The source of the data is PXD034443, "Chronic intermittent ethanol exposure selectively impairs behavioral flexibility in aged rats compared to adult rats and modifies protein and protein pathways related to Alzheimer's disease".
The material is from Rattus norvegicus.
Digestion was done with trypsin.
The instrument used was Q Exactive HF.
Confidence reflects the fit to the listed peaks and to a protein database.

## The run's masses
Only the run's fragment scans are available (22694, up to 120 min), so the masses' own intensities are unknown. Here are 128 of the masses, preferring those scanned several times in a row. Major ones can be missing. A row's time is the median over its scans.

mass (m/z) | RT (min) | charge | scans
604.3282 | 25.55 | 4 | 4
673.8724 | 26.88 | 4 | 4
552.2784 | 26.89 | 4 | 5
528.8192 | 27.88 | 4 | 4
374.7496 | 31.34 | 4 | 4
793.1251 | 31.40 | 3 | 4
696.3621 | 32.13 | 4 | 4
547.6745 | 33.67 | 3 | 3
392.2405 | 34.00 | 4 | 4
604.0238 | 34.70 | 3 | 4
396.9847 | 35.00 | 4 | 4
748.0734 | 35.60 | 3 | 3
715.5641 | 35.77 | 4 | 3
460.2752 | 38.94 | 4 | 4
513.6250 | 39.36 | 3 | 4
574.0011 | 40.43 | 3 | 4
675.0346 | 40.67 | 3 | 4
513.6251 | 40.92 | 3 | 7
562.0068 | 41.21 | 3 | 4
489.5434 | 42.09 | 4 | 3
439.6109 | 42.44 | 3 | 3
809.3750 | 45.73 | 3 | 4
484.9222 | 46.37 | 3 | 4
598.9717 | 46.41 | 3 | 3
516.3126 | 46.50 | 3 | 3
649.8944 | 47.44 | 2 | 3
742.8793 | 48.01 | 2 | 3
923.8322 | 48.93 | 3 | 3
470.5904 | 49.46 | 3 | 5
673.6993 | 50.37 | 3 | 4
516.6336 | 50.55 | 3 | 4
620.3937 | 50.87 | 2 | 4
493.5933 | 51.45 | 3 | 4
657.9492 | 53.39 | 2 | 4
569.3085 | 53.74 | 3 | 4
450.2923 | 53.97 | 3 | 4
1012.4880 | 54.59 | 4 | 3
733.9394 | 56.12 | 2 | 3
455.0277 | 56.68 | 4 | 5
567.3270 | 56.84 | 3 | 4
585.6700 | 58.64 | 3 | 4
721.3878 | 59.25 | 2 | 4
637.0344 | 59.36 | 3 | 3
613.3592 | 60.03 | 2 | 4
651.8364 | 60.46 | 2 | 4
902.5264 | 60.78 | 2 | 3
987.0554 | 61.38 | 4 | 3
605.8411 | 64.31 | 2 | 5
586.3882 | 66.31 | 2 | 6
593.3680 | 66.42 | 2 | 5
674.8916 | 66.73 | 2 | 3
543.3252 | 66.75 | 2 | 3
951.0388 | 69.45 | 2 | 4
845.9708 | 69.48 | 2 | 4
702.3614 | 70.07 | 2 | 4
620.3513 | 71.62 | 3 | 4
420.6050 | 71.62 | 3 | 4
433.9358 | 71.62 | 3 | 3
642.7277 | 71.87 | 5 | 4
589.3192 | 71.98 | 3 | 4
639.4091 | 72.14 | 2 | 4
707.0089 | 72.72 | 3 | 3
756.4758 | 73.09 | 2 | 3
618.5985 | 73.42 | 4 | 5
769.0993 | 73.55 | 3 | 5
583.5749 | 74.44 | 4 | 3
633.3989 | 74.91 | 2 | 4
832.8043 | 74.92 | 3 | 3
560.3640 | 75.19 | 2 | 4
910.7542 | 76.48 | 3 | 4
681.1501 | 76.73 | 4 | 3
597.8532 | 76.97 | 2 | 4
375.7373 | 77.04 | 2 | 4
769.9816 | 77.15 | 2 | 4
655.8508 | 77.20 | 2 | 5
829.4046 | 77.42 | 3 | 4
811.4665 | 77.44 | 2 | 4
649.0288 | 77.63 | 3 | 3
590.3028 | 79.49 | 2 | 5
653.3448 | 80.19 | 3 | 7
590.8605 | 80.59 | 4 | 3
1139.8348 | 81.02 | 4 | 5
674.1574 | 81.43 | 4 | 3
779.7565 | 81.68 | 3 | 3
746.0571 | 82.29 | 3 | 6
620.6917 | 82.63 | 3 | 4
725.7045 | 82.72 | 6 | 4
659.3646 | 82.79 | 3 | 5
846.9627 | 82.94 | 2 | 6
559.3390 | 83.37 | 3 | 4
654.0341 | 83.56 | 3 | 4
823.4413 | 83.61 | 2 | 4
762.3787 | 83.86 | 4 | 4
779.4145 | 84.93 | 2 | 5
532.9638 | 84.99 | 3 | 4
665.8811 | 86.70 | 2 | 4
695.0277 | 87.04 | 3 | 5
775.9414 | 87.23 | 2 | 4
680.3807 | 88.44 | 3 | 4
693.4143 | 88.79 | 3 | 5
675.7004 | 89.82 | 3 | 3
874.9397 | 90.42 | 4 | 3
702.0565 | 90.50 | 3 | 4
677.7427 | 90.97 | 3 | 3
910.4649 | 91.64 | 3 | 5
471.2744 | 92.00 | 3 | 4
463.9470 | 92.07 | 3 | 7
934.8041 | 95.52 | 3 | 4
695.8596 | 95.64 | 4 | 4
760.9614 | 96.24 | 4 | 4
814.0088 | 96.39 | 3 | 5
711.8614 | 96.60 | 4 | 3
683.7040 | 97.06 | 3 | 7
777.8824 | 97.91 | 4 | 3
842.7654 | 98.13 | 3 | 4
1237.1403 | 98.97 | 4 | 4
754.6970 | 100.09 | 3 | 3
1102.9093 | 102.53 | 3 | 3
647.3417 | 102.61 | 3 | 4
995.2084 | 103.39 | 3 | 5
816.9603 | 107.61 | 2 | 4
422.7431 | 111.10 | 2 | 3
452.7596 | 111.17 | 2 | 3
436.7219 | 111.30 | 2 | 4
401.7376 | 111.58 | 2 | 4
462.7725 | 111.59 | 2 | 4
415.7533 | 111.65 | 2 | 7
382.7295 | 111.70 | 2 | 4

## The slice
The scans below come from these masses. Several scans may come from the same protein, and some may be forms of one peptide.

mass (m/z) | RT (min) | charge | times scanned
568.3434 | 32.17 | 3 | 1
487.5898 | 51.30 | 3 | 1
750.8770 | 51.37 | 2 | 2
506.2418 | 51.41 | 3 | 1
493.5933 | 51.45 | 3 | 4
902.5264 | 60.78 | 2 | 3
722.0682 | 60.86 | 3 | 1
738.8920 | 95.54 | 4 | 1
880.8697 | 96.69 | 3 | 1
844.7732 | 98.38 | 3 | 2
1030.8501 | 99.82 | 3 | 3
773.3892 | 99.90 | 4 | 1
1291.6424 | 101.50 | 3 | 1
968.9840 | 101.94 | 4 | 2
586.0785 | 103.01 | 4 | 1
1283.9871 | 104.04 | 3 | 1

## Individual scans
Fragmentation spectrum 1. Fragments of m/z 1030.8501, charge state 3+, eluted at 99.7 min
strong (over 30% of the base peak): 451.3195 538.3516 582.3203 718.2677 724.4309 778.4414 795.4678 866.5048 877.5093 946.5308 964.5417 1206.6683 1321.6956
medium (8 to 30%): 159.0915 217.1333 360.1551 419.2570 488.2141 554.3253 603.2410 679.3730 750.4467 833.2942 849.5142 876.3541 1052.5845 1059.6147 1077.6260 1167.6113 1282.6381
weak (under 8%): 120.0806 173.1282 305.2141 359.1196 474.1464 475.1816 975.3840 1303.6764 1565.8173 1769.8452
Peptide: (+304.21)-NYPVVSIEDPFDQDDWAAWSK(+304.21) (0.99)
From: Gamma-enolase (Eno2, P07323)
Fragment annotation:
120.0806,imm(F)
159.0915,imm(W)
305.2141,cleaved tag
359.1196,int(DQD)
360.1551,int(DPF)
419.2570,b1
451.3195,y1
474.1464,int(DQDD)
475.1816,int(DPFD)
488.2141,int(PFDQ)
538.3516,y2
554.3253,a2
582.3203,b2
603.2410,int(PFDQD)
679.3730,b3
718.2677,int(PFDQDD)
724.4309,y3
750.4467,a4
778.4414,b4
795.4678,y4
849.5142,a5
866.5048,y5
877.5093,b5
946.5308,b6-H2O
964.5417,b6
1052.5845,y6
1059.6147,b7-H2O
1077.6260,b7
1167.6113,y7
1206.6683,b8
1282.6381,y8
1303.6764,b9-H2O
1321.6956,b9
1565.8173,b11
1769.8452,y12

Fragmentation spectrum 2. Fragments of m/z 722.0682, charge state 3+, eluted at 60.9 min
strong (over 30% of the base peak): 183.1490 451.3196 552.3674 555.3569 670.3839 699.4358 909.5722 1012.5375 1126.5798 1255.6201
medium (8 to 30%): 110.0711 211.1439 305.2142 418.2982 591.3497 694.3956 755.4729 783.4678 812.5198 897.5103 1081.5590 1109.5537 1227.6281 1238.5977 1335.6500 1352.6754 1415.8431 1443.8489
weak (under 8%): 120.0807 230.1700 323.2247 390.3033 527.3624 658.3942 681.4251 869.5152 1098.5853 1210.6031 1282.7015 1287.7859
Peptide: (+304.21)-IHDINDNEPIFTK(+304.21) (0.99)
From: Cadherin-6 (Cdh6, P55280)
Fragment annotation:
110.0711,imm(H)
120.0807,imm(F)
183.1490,int(PI-CO)
211.1439,int(PI)
305.2142,cleaved tag
390.3033,a1
418.2982,b1
451.3196,y1
527.3624,a2
552.3674,y2
555.3569,b2
670.3839,b3
681.4251,y3-H2O
699.4358,y3
755.4729,a4
783.4678,b4
812.5198,y4
869.5152,a5
897.5103,b5
909.5722,y5
1012.5375,b6
1098.5853,a7
1109.5537,b7-NH3
1126.5798,b7
1227.6281,a8
1238.5977,b8-NH3
1255.6201,b8
1335.6500,b9-NH3
1352.6754,b9

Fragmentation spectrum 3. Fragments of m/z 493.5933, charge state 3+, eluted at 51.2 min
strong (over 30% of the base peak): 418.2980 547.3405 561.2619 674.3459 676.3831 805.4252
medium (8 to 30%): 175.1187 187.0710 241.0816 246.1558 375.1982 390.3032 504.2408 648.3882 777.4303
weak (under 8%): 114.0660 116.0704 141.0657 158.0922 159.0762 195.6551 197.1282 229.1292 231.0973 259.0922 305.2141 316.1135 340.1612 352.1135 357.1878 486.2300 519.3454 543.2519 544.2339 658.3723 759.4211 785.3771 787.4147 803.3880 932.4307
Peptide: (+304.21)-IEEELGEEAR (0.99)
From: Gamma-enolase (Eno2, P07323)
Fragment annotation:
158.0922,y1-NH3
159.0762,int(GE-CO)
175.1187,y1
187.0710,int(GE)
229.1292,y2-NH3
231.0973,int(EE-CO)
241.0816,int(EE-H2O)
246.1558,y2
259.0922,int(EE)
305.2141,cleaved tag
316.1135,int(GEE)
357.1878,y3-H2O
375.1982,y3
390.3032,a1
418.2980,b1
486.2300,y4-H2O
504.2408,y4
519.3454,a2
543.2519,y5-H2O
544.2339,y5-NH3
547.3405,b2
561.2619,y5
648.3882,a3
658.3723,b3-H2O
674.3459,y6
676.3831,b3
777.4303,a4
785.3771,y7-H2O
787.4147,b4-H2O
803.3880,y7
805.4252,b4
932.4307,y8

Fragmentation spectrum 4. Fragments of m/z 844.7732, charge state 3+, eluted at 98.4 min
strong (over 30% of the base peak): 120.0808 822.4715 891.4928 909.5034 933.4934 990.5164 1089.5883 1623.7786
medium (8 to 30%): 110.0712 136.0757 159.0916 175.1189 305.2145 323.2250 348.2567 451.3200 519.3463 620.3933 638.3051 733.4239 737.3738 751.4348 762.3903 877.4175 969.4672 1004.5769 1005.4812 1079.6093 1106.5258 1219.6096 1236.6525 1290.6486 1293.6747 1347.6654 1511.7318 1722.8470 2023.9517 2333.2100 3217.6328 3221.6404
Peptide: (+304.21)-TLTMASLGC(+57.02)GFVGPVVGGWYR (0.99)
From: Mitochondrial inner membrane protein Mpv17 (Mpv17, Q5BK62)
Fragment annotation:
120.0808,imm(F)
136.0757,imm(Y)
159.0916,imm(W)
175.1189,y1
305.2145,cleaved tag
519.3463,b2
620.3933,b3
638.3051,y5
733.4239,b4-H2O
737.3738,y6
751.4348,b4
822.4715,b5
891.4928,b6-H2O
909.5034,b6
933.4934,y8
990.5164,y9
1004.5769,b7-H2O
1079.6093,b8
1089.5883,y10
1236.6525,y11
1293.6747,y12

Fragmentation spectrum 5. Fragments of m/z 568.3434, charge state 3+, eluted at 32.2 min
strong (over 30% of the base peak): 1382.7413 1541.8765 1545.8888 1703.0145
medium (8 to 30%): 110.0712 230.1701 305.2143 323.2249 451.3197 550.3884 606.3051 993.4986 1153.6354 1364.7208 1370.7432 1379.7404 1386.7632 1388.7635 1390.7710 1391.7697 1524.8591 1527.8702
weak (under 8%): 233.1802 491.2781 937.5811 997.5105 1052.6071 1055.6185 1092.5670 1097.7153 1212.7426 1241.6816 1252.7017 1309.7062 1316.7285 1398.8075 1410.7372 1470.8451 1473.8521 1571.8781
Peptide: (+304.21)-ADDK(+304.21)DVK(+304.21) (0.90)
From: Outer kinetochore KNL1 complex subunit ZWINT (Zwint, Q8VIL3)
Fragment annotation:
305.2143,cleaved tag
451.3197,y1
491.2781,b2
550.3884,y2
606.3051,b3
1097.7153,y4
1153.6354,b5
1212.7426,y5
1252.7017,b6
1703.0145,p

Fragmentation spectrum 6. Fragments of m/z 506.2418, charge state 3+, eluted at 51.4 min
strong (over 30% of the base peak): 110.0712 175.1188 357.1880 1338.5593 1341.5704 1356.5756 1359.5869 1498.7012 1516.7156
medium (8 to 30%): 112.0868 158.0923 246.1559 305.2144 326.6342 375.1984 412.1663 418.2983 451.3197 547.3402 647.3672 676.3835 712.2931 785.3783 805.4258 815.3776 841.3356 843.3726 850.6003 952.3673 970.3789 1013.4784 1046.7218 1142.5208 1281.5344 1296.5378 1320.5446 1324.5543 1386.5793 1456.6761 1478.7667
Compared with scan 3, this peptide measures about 37.95 Da heavier. Recurring here: scan 3's b1, b2, b3, y1, y2 and y3. Moved by the same mass: that scan's b4 to 843.3726, y7 to 841.3356, y8 to 970.3789.
Peptide: (+304.21)-IEEELGEEAR with a calcium ion in place of two protons (+37.947 Da) (unlocalised) (0.90)
From: Gamma-enolase (Eno2, P07323)
Fragment annotation:
112.0868,imm(R-NH3)
158.0923,y1-NH3
175.1188,y1
246.1559,y2
305.2144,cleaved tag
357.1880,y3-H2O
375.1984,y3
412.1663,y7-H2O++
418.2983,b1
547.3402,b2
676.3835,b3
815.3776,a4
841.3356,y7
843.3726,b4
952.3673,y8-H2O
970.3789,y8
1013.4784,b6
1142.5208,b7
1516.7156,p

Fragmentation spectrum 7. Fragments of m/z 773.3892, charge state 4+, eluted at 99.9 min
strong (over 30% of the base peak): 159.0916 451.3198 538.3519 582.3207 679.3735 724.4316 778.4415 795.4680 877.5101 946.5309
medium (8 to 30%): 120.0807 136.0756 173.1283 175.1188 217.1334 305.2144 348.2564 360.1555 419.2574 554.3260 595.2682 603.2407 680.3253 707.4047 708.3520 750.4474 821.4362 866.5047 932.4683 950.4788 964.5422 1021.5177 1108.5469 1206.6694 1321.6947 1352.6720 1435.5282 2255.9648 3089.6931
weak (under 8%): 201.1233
The same neutral mass as scan 1, in a different charge state and at about the same time. The peaks in common include scan 1's b6, b8, b9, y1, y2, y3, y4 and y5.
Peptide: (+304.21)-NYPVVSIEDPFDQDDWAAWSK(+304.21) (0.99)
From: Gamma-enolase (Eno2, P07323)
Fragment annotation:
120.0807,imm(F)
136.0756,imm(Y)
159.0916,imm(W)
173.1283,int(SI-CO)
201.1233,int(SI)
305.2144,cleaved tag
360.1555,int(DPF)
419.2574,b1
451.3198,y1
538.3519,y2
554.3260,a2
582.3207,b2
603.2407,int(PFDQD)
679.3735,b3
707.4047,y3-NH3
724.4316,y3
750.4474,a4
778.4415,b4
795.4680,y4
866.5047,y5
877.5101,b5
946.5309,b6-H2O
964.5422,b6
1206.6694,b8
1321.6947,b9

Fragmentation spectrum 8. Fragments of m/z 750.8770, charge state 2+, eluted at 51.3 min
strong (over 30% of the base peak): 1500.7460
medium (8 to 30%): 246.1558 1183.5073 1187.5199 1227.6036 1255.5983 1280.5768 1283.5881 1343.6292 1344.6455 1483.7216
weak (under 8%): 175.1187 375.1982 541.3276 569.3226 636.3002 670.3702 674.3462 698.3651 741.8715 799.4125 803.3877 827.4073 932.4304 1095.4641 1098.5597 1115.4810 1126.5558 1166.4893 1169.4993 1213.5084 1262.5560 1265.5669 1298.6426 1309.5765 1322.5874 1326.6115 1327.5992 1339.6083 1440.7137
Relative to scan 3, this peptide measures about 21.98 Da heavier. Shared peaks include that scan's y1, y2, y3, y6, y7 and y8. Shifted by that mass: scan 3's b2 to 569.3226, b3 to 698.3651, b4 to 827.4073.
Peptide: (+304.21)-IEEELGEEAR with a sodium ion in place of a proton (+21.982 Da); the site is not settled (0.90)
From: Gamma-enolase (Eno2, P07323)
Fragment annotation:
175.1187,y1
246.1558,y2
375.1982,y3
541.3276,a2
569.3226,b2
670.3702,a3
674.3462,y6
698.3651,b3
741.8715,p-H2O++
799.4125,a4
803.3877,y7
827.4073,b4
932.4304,y8
1098.5597,a7
1126.5558,b7
1227.6036,a8
1255.5983,b8
1500.7460,p

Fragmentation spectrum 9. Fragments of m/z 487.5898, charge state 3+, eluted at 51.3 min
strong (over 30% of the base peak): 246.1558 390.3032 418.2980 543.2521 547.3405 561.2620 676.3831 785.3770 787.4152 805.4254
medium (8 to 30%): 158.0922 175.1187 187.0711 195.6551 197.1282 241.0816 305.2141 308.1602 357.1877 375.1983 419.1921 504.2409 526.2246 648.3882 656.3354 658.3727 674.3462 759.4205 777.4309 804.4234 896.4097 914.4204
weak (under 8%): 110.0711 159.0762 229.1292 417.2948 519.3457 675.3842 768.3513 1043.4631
Compared with scan 3, the neutral mass is about 18.01 Da lighter. Shared peaks include that scan's b2, b3, y1, y2, y3, y4, y5 and y6. Shifted by that mass: that scan's b4 to 787.4152, y7 to 785.3770, y8 to 914.4204.
Peptide: (+304.21)-IEEE(-18.01)LGEEAR (0.75); or (+304.21)-IEEELGE(-18.01)EAR (0.10); or anything else (0.15)
Same sequence; the site is what is uncertain.
From: Gamma-enolase (Eno2, P07323)
Fragment annotation for the leading candidate:
158.0922,y1-NH3
159.0762,int(GE-CO)
175.1187,y1
187.0711,int(GE)
229.1292,y2-NH3
241.0816,int(EE(-18.01))
246.1558,y2
305.2141,cleaved tag
357.1877,y3-H2O
375.1983,y3
390.3032,a1
418.2980,b1
504.2409,y4
519.3457,a2
543.2521,y5-H2O
547.3405,b2
561.2620,y5
648.3882,a3
656.3354,y6-H2O
658.3727,b3-H2O
674.3462,y6
676.3831,b3
759.4205,a4
768.3513,y7-NH3
785.3770,y7
787.4152,b4
896.4097,y8-H2O
914.4204,y8
1043.4631,y9

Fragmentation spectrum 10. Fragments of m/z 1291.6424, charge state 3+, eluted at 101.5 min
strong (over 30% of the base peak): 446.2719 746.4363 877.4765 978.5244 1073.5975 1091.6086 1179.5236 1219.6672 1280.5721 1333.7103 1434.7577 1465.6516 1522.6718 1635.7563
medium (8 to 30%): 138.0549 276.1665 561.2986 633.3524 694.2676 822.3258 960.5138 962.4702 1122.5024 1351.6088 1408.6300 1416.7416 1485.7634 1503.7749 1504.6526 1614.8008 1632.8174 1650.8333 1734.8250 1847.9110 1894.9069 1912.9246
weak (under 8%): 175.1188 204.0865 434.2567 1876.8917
Peptide: (+304.21)-EAQLMTLQNTSEFDILVIGGGATGC(+57.02)GC(+57.02)ALDAVTR (0.99)
From: Glycerol-3-phosphate dehydrogenase, mitochondrial (Gpd2, P35571)
Fragment annotation:
175.1188,y1
276.1665,y2
434.2567,b1
446.2719,y4
561.2986,y5
633.3524,b3
746.4363,b4
877.4765,b5
960.5138,b6-H2O
962.4702,y9
978.5244,b6
1073.5975,b7-H2O
1091.6086,b7
1122.5024,y10
1179.5236,y11
1219.6672,b8
1280.5721,y12
1333.7103,b9
1351.6088,y13
1408.6300,y14
1416.7416,b10-H2O
1434.7577,b10
1465.6516,y15
1503.7749,b11-H2O
1504.6526,y16-H2O
1522.6718,y16
1632.8174,b12-H2O
1635.7563,y17
1650.8333,b12
1734.8250,y18
1847.9110,y19
1894.9069,b14-H2O
1912.9246,b14

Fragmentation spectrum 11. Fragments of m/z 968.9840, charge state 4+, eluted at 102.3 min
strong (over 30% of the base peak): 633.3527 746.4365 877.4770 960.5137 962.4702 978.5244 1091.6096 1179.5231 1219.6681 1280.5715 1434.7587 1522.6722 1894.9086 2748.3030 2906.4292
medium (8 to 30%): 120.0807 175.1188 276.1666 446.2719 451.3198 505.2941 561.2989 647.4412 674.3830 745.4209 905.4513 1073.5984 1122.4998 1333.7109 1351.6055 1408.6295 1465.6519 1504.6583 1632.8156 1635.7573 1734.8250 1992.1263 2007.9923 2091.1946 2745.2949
The same neutral mass as scan 10, at another charge. Shared peaks include that scan's y11, y12, y13, y14, y15, y16, y17 and y18.
Peptide: (+304.21)-EAQLMTLQNTSEFDILVIGGGATGC(+57.02)GC(+57.02)ALDAVTR (0.99)
From: Glycerol-3-phosphate dehydrogenase, mitochondrial (Gpd2, P35571)
Fragment annotation:
120.0807,imm(F)
175.1188,y1
276.1666,y2
446.2719,y4
505.2941,b2
561.2989,y5
633.3527,b3
674.3830,y6
745.4209,y7
746.4365,b4
877.4770,b5
905.4513,y8
960.5137,b6-H2O
962.4702,y9
978.5244,b6
1073.5984,b7-H2O
1091.6096,b7
1122.4998,y10
1179.5231,y11
1219.6681,b8
1280.5715,y12
1333.7109,b9
1351.6055,y13
1408.6295,y14
1434.7587,b10
1465.6519,y15
1504.6583,y16-H2O
1522.6722,y16
1632.8156,b12-H2O
1635.7573,y17
1734.8250,y18
1894.9086,b14-H2O
2007.9923,b15-H2O

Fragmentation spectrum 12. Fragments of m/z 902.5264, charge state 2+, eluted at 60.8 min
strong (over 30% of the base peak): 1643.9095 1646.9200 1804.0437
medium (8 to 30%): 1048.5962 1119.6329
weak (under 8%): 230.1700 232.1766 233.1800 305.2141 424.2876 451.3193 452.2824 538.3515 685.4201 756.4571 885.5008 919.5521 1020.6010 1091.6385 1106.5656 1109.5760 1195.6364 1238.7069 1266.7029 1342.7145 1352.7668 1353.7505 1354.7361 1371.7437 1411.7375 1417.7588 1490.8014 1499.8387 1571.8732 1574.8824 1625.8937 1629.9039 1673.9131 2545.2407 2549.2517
Peptide: no confident match

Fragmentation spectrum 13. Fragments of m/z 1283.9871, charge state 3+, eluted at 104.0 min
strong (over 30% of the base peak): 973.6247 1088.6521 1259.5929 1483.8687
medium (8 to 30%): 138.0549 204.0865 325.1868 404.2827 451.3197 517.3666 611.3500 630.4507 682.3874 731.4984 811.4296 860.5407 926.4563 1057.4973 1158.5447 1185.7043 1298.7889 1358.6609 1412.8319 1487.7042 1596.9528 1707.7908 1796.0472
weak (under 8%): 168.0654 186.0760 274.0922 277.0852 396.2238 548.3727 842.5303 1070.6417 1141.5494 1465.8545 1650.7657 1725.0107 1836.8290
Peptide: (+304.21)-VIITEIDPINALQAAM(+15.99)EGYEVTTMDEAC(+57.02)K(+304.21) (0.99)
From: Adenosylhomocysteinase (Ahcy, P10760)
Fragment annotation:
277.0852,int(M(+15.99)E)
325.1868,int(PIN)
396.2238,int(PINA)
404.2827,b1
451.3197,y1
517.3666,b2
611.3500,y2
630.4507,b3
682.3874,y3
731.4984,b4
811.4296,y4
842.5303,b5-H2O
860.5407,b5
926.4563,y5
973.6247,b6
1057.4973,y6
1070.6417,b7-H2O
1088.6521,b7
1158.5447,y7
1185.7043,b8
1259.5929,y8
1298.7889,b9
1358.6609,y9
1412.8319,b10
1465.8545,b11-H2O
1483.8687,b11
1487.7042,y10
1596.9528,b12
1650.7657,y11
1707.7908,y12
1725.0107,b13
1796.0472,b14
1836.8290,y13

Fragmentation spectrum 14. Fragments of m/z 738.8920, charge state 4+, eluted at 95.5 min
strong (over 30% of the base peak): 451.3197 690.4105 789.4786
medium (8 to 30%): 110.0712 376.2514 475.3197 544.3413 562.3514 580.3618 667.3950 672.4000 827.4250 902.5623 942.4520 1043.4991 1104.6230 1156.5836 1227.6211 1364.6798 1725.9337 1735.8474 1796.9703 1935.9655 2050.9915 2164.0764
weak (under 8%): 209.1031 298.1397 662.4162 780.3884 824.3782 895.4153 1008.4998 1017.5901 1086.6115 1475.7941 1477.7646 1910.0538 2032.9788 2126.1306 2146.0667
Peptide: (+304.21)-AVSQVLDSLEEIHALTDC(+57.02)SEK(+304.21) (0.99)
From: Peripheral plasma membrane protein CASK (Cask, Q62915)
Fragment annotation:
110.0712,imm(H)
209.1031,int(HA)
376.2514,b1
451.3197,y1
475.3197,b2
544.3413,b3-H2O
562.3514,b3
580.3618,y2
662.4162,a4
667.3950,y3
672.4000,b4-H2O
690.4105,b4
789.4786,b5
827.4250,y4
902.5623,b6
942.4520,y5
1017.5901,b7
1043.4991,y6
1086.6115,b8-H2O
1104.6230,b8
1156.5836,y7
1227.6211,y8
1364.6798,y9
1475.7941,b11
1477.7646,y10
1725.9337,b13
1735.8474,y12
1796.9703,b14
1910.0538,b15
1935.9655,y14
2032.9788,y15-H2O
2050.9915,y15
2126.1306,b17
2146.0667,y16-H2O
2164.0764,y16

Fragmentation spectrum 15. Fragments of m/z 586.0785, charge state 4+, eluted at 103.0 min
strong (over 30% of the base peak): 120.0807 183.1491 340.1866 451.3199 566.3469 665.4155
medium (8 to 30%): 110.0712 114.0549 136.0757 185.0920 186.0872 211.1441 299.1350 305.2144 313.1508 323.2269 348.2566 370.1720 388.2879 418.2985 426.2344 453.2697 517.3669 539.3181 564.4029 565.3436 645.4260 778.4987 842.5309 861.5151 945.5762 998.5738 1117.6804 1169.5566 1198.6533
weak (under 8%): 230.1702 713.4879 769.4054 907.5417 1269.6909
Peptide: (+42.01)-AANATTNPSQLLPLELVDK(+304.21) (0.99)
From: LSM5 homolog, U6 small nuclear RNA associated (S. cerevisiae) (Predicted), isoform CRA_b (Lsm5_predicted, A6K114)
Fragment annotation:
114.0549,b1
185.0920,b2
299.1350,b3
305.2144,cleaved tag
313.1508,int(TNP)
340.1866,int(PLE)
370.1720,b4
426.2344,int(PSQL)
451.3199,y1
453.2697,int(LPLE)
539.3181,int(PSQLL)
566.3469,y2
665.4155,y3
778.4987,y4
907.5417,y5
1117.6804,y7

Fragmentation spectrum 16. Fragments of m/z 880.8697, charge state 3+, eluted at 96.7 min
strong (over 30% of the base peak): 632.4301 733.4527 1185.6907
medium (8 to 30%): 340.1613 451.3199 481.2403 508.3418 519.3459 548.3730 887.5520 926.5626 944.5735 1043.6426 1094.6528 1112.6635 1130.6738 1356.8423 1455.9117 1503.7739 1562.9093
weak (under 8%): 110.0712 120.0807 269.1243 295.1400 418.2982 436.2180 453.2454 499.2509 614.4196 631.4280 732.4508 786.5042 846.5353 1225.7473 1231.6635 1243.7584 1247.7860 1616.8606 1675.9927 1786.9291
Peptide: (+304.21)-LTIPGTGVSLLVPNGAIPQGK(+304.21) (0.99)
From: Netrin receptor UNC5B (Unc5b, O08722)
Fragment annotation:
269.1243,int(PNG)
340.1613,int(PNGA)
418.2982,b1
451.3199,y1
453.2454,int(PNGAI)
499.2509,int(PGTGVS)
508.3418,y2
519.3459,b2
614.4196,b3-H2O
632.4301,b3
733.4527,y4
786.5042,b5
846.5353,y5
887.5520,b6
926.5626,b7-H2O
944.5735,b7
1043.6426,b8
1112.6635,b9-H2O
1130.6738,b9
1185.6907,y9
1225.7473,b10-H2O
1243.7584,b10
1356.8423,b11
1455.9117,b12

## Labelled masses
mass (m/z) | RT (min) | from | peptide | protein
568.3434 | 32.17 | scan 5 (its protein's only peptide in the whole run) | (+304.21)-ADDK(+304.21)DVK(+304.21) | Zwint (rests on one peptide)
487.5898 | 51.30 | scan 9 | (+304.21)-IEEE(-18.01)LGEEAR (site uncertain) | Eno2
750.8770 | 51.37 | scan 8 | (+304.21)-IEEELGEEAR and a sodium ion in place of a proton (+21.982 Da), position not fixed by the fragments | Eno2
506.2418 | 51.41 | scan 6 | (+304.21)-IEEELGEEAR and a calcium ion in place of two protons (+37.947 Da), position not fixed by the fragments | Eno2
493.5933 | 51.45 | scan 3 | (+304.21)-IEEELGEEAR | Eno2
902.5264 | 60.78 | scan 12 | unknown | -
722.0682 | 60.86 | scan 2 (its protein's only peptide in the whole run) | (+304.21)-IHDINDNEPIFTK(+304.21) | Cdh6 (rests on one peptide)
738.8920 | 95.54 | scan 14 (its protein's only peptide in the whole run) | (+304.21)-AVSQVLDSLEEIHALTDC(+57.02)SEK(+304.21) | Cask (rests on one peptide)
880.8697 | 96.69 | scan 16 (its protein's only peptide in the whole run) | (+304.21)-LTIPGTGVSLLVPNGAIPQGK(+304.21) | Unc5b (rests on one peptide)
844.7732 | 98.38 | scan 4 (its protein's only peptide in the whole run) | (+304.21)-TLTMASLGC(+57.02)GFVGPVVGGWYR | Mpv17 (rests on one peptide)
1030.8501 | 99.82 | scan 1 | (+304.21)-NYPVVSIEDPFDQDDWAAWSK(+304.21) | Eno2
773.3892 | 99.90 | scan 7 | (+304.21)-NYPVVSIEDPFDQDDWAAWSK(+304.21) | Eno2
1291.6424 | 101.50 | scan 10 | (+304.21)-EAQLMTLQNTSEFDILVIGGGATGC(+57.02)GC(+57.02)ALDAVTR | Gpd2
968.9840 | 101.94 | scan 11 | (+304.21)-EAQLMTLQNTSEFDILVIGGGATGC(+57.02)GC(+57.02)ALDAVTR | Gpd2
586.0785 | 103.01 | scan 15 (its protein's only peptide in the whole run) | (+42.01)-AANATTNPSQLLPLELVDK(+304.21) | LSM5 homolog, U6 small nuclear RNA associated (S. cerevisiae) (Predicted), isoform CRA_b (A6K114) (rests on one peptide)
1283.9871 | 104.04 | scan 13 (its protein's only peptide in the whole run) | (+304.21)-VIITEIDPINALQAAM(+15.99)EGYEVTTMDEAC(+57.02)K(+304.21) | Ahcy (rests on one peptide)

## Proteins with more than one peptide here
- Scans 1, 3, 6, 7, 8 and 9: 2 peptides of Gamma-enolase (Eno2, P07323). These scans cover residues 286-306 and 413-422 of its 434 residues.